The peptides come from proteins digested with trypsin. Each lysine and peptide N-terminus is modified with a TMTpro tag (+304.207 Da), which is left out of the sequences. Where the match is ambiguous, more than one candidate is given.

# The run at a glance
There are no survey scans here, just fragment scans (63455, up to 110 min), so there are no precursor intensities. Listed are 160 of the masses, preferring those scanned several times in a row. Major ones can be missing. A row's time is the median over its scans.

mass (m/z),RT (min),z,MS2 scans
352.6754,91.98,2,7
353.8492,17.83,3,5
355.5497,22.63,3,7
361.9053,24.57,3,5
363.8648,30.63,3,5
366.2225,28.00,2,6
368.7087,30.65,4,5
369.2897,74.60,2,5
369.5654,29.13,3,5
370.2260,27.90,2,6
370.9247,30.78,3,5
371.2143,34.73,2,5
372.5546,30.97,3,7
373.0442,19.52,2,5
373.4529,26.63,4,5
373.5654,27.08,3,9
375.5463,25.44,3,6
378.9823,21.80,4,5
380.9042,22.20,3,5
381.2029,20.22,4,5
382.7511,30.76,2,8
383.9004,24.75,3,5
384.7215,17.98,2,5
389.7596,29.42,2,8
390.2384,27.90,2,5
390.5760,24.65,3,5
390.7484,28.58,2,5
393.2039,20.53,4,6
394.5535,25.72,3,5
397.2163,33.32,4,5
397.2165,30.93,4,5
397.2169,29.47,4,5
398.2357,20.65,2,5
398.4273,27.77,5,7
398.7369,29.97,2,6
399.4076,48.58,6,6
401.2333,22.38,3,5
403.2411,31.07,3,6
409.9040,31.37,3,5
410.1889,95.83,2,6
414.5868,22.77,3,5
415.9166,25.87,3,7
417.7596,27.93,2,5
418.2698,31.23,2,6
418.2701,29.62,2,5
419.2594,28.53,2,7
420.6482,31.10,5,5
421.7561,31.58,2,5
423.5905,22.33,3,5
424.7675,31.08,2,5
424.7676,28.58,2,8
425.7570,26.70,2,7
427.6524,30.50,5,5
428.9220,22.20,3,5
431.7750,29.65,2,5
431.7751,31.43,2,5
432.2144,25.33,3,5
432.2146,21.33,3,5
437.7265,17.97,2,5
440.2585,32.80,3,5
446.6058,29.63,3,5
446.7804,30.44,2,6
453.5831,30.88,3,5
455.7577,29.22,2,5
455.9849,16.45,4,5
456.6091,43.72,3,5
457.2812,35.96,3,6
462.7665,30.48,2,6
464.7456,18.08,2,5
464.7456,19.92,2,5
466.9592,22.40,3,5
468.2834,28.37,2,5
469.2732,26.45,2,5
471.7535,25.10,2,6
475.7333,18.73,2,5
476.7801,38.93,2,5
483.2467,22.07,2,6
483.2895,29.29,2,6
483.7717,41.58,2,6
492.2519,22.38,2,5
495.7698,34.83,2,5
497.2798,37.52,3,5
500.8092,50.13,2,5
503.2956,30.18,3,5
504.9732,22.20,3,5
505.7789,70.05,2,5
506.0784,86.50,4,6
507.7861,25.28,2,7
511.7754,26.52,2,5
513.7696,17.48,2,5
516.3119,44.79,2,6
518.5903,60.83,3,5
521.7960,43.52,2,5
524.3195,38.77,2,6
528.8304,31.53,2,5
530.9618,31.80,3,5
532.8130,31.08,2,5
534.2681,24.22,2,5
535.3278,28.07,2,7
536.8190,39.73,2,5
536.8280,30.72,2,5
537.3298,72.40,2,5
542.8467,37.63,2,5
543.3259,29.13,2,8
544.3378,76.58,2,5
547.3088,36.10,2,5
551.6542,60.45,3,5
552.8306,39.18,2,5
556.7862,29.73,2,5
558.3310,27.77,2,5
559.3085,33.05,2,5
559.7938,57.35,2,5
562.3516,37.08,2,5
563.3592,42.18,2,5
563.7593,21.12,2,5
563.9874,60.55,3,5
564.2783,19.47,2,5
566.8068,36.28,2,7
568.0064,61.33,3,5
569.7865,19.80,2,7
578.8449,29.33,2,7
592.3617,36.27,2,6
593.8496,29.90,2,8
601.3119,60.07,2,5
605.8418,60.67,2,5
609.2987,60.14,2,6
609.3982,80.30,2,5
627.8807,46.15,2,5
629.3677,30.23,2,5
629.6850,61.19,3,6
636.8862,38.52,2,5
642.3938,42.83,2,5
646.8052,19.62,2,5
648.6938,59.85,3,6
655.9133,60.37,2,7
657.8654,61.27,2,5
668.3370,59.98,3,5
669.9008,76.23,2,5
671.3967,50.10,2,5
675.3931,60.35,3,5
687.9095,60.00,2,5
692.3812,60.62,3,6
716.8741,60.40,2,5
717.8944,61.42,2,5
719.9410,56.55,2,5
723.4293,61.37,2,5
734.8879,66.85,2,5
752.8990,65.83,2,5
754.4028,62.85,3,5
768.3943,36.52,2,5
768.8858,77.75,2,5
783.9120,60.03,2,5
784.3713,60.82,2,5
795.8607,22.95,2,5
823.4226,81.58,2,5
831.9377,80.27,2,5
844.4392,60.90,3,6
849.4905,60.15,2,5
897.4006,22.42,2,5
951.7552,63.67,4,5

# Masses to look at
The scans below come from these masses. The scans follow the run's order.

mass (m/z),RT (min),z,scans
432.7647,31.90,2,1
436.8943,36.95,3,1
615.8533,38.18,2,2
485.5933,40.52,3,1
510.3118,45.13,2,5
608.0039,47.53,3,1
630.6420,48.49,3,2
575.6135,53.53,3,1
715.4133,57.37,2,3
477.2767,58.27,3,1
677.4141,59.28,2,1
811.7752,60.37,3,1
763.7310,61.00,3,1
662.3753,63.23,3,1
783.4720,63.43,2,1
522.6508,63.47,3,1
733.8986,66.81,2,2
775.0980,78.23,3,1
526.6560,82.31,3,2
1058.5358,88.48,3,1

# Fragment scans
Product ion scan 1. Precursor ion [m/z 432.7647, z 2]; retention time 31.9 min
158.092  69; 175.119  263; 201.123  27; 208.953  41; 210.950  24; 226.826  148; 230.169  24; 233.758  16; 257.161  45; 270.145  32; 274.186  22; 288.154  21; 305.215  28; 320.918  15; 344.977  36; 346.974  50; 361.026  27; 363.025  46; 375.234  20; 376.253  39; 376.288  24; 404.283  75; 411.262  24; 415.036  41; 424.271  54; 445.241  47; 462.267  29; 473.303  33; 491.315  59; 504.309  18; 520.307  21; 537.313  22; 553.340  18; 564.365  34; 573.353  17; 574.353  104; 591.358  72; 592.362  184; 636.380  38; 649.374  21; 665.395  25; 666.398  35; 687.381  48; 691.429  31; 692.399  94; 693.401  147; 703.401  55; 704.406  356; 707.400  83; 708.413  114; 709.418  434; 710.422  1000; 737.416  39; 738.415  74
ID: not identified

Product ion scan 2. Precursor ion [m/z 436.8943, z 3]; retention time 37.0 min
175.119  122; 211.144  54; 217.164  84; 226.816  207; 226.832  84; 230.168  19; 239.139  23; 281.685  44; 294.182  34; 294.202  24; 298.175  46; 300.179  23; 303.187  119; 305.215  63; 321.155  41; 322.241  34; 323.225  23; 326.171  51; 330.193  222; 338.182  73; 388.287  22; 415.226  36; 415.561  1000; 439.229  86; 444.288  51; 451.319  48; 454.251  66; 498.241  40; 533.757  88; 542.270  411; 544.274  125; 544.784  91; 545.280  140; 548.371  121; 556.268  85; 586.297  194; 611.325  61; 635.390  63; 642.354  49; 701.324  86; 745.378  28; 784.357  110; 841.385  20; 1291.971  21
ID: RM(ox)DFTYR [fairly high, 90%]
Ions assigned:
y1	175.12
whole tag	305.22
y2-NH3	321.16
y2	338.18
prec-CH4SO+++	415.56
y3	439.23
y4	586.30
y5	701.32
y6-CH4SO	784.36

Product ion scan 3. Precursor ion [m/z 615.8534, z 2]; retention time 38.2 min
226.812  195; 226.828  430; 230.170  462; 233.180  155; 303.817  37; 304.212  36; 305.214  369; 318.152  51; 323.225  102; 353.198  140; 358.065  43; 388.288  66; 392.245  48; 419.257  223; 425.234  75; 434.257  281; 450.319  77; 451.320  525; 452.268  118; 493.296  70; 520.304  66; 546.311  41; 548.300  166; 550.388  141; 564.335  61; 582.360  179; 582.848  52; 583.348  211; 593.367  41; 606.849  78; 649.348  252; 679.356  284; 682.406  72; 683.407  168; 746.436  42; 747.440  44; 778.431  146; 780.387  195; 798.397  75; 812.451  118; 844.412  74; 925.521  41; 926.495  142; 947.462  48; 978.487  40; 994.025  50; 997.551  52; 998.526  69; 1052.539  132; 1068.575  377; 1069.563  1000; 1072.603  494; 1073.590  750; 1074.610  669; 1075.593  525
ID: none found

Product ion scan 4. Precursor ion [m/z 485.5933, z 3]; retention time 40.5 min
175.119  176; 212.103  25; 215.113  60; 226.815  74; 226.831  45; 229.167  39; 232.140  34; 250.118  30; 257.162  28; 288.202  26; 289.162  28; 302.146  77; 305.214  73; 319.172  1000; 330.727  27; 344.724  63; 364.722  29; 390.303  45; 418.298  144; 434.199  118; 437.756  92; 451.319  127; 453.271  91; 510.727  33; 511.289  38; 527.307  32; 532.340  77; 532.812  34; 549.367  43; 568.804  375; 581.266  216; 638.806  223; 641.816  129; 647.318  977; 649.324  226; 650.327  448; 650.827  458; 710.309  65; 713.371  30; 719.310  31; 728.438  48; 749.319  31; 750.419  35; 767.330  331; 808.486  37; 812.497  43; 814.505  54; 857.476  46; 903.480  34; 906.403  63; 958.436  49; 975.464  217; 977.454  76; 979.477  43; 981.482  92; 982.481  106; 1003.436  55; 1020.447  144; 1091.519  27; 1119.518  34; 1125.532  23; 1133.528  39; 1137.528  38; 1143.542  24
ID: LNRGEFDSGR [high, 99%]
Ions assigned:
y1	175.12
y2-NH3	215.11
y2	232.14
y3-NH3	302.15
whole tag	305.21
y3	319.17
b3++	344.72
b4-NH3++	364.72
a1	390.30
b1	418.30
y4	434.20
b5++	437.76
y9-NH3++	510.73
b6++	511.29
b2	532.34
b7++	568.80
y5	581.27
y6	710.31
b4-NH3	728.44
y7-H2O	749.32
y7	767.33
b5-NH3	857.48
y8-NH3	906.40
y9-NH3	1020.45

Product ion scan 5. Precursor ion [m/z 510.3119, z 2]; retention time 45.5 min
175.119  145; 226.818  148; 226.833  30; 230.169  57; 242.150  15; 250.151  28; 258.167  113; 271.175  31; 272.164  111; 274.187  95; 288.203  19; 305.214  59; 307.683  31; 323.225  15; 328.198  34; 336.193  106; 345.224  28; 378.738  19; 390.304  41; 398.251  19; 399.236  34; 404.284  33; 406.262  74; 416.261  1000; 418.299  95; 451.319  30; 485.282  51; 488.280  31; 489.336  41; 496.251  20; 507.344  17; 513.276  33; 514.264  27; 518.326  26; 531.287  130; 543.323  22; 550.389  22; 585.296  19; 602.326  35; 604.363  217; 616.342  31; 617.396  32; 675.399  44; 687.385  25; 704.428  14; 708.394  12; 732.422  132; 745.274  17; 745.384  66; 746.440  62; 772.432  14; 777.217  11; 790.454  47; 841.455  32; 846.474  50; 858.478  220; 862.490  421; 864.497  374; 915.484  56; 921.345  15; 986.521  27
ID: IAN(deam)AGIR [fairly high, 85%]; else IAN(deam)AGLR [very low, 10%]
Ions assigned, taking the likeliest candidate:
y1	175.12
internal AGI	242.15
y2-NH3	271.18
y2	288.20
whole tag	305.21
y3-NH3	328.20
y3	345.22
a1	390.30
y4-H2O	398.25
y4-NH3	399.24
y4	416.26
b1	418.30
b2	489.34
y5-NH3	514.26
y5	531.29
y6-NH3	585.30
y6	602.33
b3	604.36
b4	675.40
a5	704.43
b5	732.42

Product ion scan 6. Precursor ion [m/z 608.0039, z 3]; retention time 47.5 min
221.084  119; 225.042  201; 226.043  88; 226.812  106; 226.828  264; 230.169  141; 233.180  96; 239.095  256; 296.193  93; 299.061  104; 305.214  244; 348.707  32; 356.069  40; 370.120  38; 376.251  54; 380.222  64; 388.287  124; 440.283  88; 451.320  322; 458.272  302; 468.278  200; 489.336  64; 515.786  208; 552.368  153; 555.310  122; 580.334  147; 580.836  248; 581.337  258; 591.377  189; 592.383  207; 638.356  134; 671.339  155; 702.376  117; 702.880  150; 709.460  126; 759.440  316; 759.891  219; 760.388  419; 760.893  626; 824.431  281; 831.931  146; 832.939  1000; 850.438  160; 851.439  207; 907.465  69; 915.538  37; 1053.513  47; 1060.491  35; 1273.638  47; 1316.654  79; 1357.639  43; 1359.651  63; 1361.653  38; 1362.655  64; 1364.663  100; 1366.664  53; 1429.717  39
ID: AISSEDRPSLTVSR [fairly high, 90%]
Ions assigned:
whole tag	305.21
b1	376.25
y7++	380.22
y8++	458.27
b2	489.34
y9++	515.79
y7	759.44
b6	907.47
y8	915.54
y12-NH3	1316.65
y13-NH3	1429.72

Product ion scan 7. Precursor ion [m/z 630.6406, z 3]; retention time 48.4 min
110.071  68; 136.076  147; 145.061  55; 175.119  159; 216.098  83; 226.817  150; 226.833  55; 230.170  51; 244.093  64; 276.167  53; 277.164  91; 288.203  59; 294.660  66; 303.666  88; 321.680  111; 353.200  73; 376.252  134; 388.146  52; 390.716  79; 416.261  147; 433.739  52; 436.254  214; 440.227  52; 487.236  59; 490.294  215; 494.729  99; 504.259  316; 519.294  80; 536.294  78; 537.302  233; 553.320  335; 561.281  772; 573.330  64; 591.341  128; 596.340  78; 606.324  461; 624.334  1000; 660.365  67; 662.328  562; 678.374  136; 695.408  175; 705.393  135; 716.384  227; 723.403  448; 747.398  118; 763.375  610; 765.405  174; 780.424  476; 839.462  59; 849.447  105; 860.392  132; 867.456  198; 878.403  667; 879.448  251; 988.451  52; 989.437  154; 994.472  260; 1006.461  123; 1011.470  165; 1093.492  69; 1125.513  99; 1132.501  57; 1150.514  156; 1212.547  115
ID: ANTSSMDYYHQLR [high, 99%]
Ions assigned:
H immonium	110.07
Y immonium	136.08
y1	175.12
y4++	277.16
y2	288.20
b1	376.25
y3	416.26
y6++	440.23
b2	490.29
y4-NH3	536.29
y4	553.32
b3-H2O	573.33
b3	591.34
b4-H2O	660.37
b4	678.37
y5	716.38
b5-H2O	747.40
b5	765.41
y6	879.45
y7	994.47
b7	1011.47
y8	1125.51
y9	1212.55

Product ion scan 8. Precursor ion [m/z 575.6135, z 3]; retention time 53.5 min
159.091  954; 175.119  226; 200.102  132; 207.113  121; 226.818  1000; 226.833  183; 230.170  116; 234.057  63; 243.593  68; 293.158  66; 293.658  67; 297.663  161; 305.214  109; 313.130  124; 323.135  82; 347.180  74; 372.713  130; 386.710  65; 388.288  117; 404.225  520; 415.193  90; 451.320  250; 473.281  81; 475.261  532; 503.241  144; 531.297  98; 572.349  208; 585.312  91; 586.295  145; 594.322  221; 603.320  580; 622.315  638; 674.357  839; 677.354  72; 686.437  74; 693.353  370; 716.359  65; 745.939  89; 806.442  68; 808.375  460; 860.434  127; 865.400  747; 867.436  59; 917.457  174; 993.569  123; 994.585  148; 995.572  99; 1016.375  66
ID: D(-h2o)GYADGWAQAGTAR [fairly high, 85%]
Ions assigned:
W immonium	159.09
y1	175.12
internal AQ	200.10
y6-H2O++	293.16
whole tag	305.21
y4	404.23
y5	475.26
y6-H2O	585.31
y6-NH3	586.30
a3	594.32
y6	603.32
b3	622.32
y7	674.36
b4	693.35
b5	808.38
y8	860.43
b6	865.40
y9	917.46

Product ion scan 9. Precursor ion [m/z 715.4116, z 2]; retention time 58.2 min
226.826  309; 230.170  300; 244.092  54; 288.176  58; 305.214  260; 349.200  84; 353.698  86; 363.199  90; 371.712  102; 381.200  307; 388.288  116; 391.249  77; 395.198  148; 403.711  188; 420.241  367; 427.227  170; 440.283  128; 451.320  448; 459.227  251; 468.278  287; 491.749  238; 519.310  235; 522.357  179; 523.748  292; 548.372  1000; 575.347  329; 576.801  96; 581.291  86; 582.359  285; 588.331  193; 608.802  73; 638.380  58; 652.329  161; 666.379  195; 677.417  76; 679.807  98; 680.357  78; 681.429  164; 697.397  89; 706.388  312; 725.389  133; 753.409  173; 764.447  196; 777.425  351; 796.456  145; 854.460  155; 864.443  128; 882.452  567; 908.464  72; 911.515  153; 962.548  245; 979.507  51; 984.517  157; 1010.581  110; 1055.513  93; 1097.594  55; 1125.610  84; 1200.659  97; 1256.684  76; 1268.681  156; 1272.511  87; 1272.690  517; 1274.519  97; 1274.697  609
ID: DVFSEPK [high, 99%]
Ions assigned:
whole tag	305.21
b1	420.24
y1	451.32
b2	519.31
y2	548.37
a3	638.38
b3	666.38
y3	677.42
b4	753.41
y4	764.45
a5	854.46
b5-H2O	864.44
b5	882.45
y5	911.52
b6	979.51
y6	1010.58
Likely also present: EM(ox)AHQELGMDVMK (3+, m/z 715.03): b2 581.29, y2 582.36, b3 652.33, y3 681.43, y4 796.46, y6 984.52, y7 1097.59

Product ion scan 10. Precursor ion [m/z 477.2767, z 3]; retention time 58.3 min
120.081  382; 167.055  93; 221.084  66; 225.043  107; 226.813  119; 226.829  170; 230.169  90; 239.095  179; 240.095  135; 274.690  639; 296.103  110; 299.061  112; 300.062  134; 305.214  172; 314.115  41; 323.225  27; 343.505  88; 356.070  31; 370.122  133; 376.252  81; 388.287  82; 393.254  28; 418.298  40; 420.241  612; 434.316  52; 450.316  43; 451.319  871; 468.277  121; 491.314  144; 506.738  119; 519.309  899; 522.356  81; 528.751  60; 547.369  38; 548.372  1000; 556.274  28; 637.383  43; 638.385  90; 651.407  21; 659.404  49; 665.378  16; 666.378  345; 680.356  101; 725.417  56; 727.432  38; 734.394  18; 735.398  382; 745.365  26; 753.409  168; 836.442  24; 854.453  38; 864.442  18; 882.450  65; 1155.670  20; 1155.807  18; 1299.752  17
The same neutral mass as scan 9, in a different charge state and at about the same time. Shared peaks include scan 9's b1, b2, b3, b4, b5, y1 and y2.
ID: DVFSEPK [high, 98%]
Ions assigned:
F immonium	120.08
y2++	274.69
whole tag	305.21
b1	420.24
y1	451.32
a2	491.31
b2	519.31
y2	548.37
a3	638.39
y3-H2O	659.40
b3	666.38
a4	725.42
b4-H2O	735.40
b4	753.41
a5	854.45
b5-H2O	864.44
b5	882.45

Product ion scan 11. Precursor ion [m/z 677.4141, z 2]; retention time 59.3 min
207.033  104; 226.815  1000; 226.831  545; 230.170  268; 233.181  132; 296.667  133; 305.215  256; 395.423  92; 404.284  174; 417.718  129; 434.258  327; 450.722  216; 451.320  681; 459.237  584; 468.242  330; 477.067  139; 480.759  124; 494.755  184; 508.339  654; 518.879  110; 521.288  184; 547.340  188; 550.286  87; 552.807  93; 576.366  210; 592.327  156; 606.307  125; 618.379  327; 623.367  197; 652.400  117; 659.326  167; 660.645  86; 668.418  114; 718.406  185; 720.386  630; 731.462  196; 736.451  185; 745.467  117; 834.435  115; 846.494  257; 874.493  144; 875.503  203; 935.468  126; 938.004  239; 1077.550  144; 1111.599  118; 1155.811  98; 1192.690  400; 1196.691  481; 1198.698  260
ID: Q(deam)LALDGK [fairly high, 95%]
Ions assigned:
whole tag	305.22
b1	434.26
y1	451.32
y2	508.34
b2	547.34
b3	618.38
y3	623.37
prec-H2O++	668.42
b4	731.46
y4	736.45
b5	846.49

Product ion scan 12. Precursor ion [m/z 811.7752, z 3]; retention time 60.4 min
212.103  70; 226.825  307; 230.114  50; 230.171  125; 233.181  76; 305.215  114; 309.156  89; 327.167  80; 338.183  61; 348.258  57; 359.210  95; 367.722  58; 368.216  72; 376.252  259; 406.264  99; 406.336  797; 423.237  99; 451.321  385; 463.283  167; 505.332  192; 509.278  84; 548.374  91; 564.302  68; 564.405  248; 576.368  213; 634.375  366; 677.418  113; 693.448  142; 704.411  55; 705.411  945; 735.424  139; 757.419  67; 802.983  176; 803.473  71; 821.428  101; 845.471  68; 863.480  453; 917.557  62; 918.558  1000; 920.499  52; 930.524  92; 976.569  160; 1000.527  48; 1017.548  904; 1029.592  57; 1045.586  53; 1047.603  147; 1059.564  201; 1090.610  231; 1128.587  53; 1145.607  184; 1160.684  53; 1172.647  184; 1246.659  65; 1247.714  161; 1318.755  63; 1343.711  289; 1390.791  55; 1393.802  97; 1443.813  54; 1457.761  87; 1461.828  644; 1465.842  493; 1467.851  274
ID: TVETQLNPTQPVNQQIYR [high, 99%]
Ions assigned:
whole tag	305.22
internal PTQ-H2O	309.16
internal PTQ	327.17
y2	338.18
b1	406.26
b2	505.33
y8++	509.28
b3	634.38
b4	735.42
y6	821.43
b5-H2O	845.47
b5	863.48
y7	920.50
b6	976.57
y8-NH3	1000.53
y8	1017.55
b7	1090.61
y9-NH3	1128.59
y9	1145.61
y10	1246.66
y11	1343.71
y12	1457.76
Likely also present: ASLEPQELK (2+, m/z 811.99): y1 451.32, b2 463.28, y2 564.41, b3 576.37, y3 693.45, b4 705.41, y5 918.56, b6 930.52, y6 1047.60, b7 1059.56, y7 1160.68, b8 1172.65, y8 1247.71

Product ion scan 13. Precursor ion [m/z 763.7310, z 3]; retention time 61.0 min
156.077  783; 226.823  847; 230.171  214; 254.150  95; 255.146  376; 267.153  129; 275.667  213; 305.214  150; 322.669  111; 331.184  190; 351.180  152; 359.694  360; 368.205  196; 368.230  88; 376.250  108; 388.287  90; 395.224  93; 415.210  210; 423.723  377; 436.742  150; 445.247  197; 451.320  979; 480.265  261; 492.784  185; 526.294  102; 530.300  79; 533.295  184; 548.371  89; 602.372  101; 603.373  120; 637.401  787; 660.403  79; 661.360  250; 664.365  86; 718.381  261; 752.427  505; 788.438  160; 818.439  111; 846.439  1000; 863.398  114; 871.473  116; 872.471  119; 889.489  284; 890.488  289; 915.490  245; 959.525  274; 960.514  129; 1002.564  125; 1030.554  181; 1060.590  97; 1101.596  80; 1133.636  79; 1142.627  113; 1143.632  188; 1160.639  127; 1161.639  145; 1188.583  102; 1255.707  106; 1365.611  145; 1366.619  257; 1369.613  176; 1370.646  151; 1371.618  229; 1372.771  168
ID: NNQGQIAADGTYDWK [high, 99%]
Ions assigned:
whole tag	305.21
y3-NH3++	368.21
y1	451.32
b2	533.30
y2	637.40
b3	661.36
b4	718.38
y3	752.43
a5	818.44
b5	846.44
y4	915.49
b6	959.53
a7	1002.56
b7	1030.55
b8	1101.60
y7	1188.58

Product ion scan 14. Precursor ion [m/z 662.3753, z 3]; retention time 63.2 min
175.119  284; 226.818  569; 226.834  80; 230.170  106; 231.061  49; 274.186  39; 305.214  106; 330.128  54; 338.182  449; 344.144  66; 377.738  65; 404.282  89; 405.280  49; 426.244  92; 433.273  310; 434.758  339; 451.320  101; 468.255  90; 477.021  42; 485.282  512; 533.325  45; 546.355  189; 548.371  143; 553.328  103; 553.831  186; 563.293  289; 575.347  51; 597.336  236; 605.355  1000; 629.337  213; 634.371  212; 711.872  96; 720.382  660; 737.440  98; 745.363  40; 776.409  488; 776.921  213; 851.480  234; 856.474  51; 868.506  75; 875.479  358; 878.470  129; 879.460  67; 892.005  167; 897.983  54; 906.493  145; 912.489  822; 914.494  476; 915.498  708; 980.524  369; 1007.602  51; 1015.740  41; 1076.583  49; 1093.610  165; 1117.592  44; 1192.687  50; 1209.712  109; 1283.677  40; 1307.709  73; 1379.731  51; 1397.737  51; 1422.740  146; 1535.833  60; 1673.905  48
ID: QIN(deam)DVIENIRPNVR [fairly high, 95%]
Ions assigned:
y1	175.12
internal N(deam)D	231.06
y2	274.19
whole tag	305.21
internal N(deam)DV	330.13
internal IN(deam)D	344.14
y6++	377.74
a1	405.28
y7-NH3++	426.24
b1	433.27
y7++	434.76
y4-NH3	468.26
y4	485.28
b2	546.36
y10++	605.36
y12-NH3++	711.87
y12++	720.38
y6-NH3	737.44
b4	776.41
y13++	776.92
y7-NH3	851.48
b12++	856.47
y7	868.51
b5	875.48
y8-NH3	980.52
y9-NH3	1093.61
b7	1117.59
y10-NH3	1192.69
y10	1209.71
y11-NH3	1307.71
y12-NH3	1422.74

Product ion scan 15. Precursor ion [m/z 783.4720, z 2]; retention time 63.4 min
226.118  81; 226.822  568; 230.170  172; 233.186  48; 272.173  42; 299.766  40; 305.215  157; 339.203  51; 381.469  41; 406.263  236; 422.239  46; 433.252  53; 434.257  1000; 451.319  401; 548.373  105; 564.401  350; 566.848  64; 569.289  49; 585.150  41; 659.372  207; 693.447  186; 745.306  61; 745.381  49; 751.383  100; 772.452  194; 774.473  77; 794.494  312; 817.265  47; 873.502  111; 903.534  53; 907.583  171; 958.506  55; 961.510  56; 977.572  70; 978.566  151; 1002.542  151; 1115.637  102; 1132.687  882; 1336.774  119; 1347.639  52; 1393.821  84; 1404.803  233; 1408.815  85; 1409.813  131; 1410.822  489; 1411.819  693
ID: EPQLTELK [high, 99%]
Ions assigned:
internal PQ	226.12
whole tag	305.22
internal PQL	339.20
a1	406.26
b1	434.26
y1	451.32
y2	564.40
y7++	566.85
internal PQLTE	569.29
b3	659.37
y3	693.45
b4	772.45
prec-H2O++	774.47
y4	794.49
b5	873.50
y5	907.58
b6	1002.54
b7	1115.64
y7	1132.69

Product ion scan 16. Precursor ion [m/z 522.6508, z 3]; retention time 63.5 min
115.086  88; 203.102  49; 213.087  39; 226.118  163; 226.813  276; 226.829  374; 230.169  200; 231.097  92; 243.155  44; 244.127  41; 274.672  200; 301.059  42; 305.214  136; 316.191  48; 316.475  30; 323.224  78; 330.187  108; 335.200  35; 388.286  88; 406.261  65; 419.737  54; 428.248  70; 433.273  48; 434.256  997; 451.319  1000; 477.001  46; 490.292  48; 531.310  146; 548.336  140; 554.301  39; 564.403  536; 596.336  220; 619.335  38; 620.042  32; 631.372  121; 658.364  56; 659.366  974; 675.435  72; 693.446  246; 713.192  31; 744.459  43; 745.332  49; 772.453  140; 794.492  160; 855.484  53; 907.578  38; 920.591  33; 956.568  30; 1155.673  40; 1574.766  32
The same neutral mass as scan 15, at another charge and at about the same time. Shared peaks include scan 15's b1, b3, b4, y1, y2, y3, y4 and y5.
ID: EPQLTELK [high, 99%]
Ions assigned:
internal TE-CO	203.10
internal TE-H2O	213.09
internal PQ	226.12
internal TE	231.10
whole tag	305.21
a1	406.26
b1	434.26
y1	451.32
b2	531.31
y2	564.40
a3	631.37
b3	659.37
y3-H2O	675.44
y3	693.45
a4	744.46
b4	772.45
y4	794.49
b5-H2O	855.48
y5	907.58

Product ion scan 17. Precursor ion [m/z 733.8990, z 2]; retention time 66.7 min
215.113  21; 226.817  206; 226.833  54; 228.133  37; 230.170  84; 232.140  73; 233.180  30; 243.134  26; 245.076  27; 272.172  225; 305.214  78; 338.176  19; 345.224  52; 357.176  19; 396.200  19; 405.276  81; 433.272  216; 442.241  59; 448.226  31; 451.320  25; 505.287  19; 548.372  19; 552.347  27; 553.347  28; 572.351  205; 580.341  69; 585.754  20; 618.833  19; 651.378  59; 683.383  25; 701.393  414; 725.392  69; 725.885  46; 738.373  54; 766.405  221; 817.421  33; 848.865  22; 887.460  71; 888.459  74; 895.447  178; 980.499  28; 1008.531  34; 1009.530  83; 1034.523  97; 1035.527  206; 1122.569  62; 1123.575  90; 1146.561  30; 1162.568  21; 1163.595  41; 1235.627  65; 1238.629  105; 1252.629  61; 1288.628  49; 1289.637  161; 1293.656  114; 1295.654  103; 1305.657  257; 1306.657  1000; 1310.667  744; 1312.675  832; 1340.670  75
ID: QFADELNLGR [high, 99%]
Ions assigned:
y2-NH3	215.11
y2	232.14
whole tag	305.21
y3	345.22
internal ELN	357.18
a1	405.28
b1	433.27
y4-NH3	442.24
a2	552.35
y5	572.35
b2	580.34
b3	651.38
y6-H2O	683.38
y6	701.39
prec-NH3++	725.39
b4	766.41
y8	887.46
y8 isotope	888.46
b5	895.45
b6	1008.53
y9	1034.52
b7	1122.57

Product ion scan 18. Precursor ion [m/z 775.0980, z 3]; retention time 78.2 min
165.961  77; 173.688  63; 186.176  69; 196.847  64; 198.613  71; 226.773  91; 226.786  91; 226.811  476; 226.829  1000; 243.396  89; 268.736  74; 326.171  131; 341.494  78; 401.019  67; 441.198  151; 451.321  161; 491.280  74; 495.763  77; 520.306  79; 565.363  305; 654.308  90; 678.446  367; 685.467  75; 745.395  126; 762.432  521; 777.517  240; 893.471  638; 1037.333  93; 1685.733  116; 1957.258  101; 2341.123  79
ID: SQIEMPIDDNVVLNK [high, 99%]
Ions assigned:
internal PID	326.17
internal PIDD	441.20
y1	451.32
b2	520.31
y2	565.36
internal PIDDNV	654.31
y3	678.45
b4	762.43
y4	777.52
b5	893.47

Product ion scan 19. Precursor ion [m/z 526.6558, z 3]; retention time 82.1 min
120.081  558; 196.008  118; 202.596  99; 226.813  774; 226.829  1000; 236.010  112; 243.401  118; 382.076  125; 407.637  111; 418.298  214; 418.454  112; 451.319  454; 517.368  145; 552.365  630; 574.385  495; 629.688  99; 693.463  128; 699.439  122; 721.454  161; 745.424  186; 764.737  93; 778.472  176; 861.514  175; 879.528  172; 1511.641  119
ID: LVGFGTFTK [high, 99%]
Ions assigned:
F immonium	120.08
b1	418.30
y1	451.32
b2	517.37
y2	552.37
b3	574.39
a4	693.46
y3	699.44
b4	721.45
b5	778.47
b6-H2O	861.51
b6	879.53

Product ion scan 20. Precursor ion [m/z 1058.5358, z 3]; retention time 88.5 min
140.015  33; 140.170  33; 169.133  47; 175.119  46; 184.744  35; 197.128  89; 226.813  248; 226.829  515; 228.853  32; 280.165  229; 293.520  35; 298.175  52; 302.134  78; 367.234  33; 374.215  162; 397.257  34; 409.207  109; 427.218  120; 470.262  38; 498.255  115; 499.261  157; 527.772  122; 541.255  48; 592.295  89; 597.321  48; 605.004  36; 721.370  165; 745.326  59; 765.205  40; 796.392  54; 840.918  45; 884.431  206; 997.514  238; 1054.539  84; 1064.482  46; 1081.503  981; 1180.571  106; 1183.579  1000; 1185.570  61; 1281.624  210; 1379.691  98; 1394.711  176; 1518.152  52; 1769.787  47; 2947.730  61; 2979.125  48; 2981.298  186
ID: TAEDYLGEPVTEAVITVPAYFNDAQR [fairly high, 90%]
Ions assigned:
internal PV-CO	169.13
y1	175.12
internal PV	197.13
internal PVT-H2O	280.17
internal PVT	298.18
internal TEA	302.13
y3	374.22
internal EPVT	427.22
internal PVTEA	498.26
y9++	541.26
internal PVTEAV	597.32
b4	721.37
b5	884.43
b6	997.51
b7	1054.54
y9-NH3	1064.48
y9	1081.50
y10	1180.57
b8	1183.58
y11	1281.62
b10	1379.69
y12	1394.71

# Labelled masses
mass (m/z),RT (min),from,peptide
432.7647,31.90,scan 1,unlabelled
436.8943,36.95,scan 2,RM(ox)DFTYR
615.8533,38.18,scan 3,unlabelled
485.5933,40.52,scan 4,LNRGEFDSGR
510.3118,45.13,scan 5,IAN(deam)AGIR
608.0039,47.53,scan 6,AISSEDRPSLTVSR
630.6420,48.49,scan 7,ANTSSMDYYHQLR
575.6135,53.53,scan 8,D(-h2o)GYADGWAQAGTAR
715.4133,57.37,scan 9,DVFSEPK
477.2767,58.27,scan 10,DVFSEPK
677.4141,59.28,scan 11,Q(deam)LALDGK
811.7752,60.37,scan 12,TVETQLNPTQPVNQQIYR
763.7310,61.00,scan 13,NNQGQIAADGTYDWK
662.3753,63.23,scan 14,QIN(deam)DVIENIRPNVR
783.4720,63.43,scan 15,EPQLTELK
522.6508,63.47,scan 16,EPQLTELK
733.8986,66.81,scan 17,QFADELNLGR
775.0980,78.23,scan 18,SQIEMPIDDNVVLNK
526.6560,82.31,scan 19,LVGFGTFTK
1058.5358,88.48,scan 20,TAEDYLGEPVTEAVITVPAYFNDAQR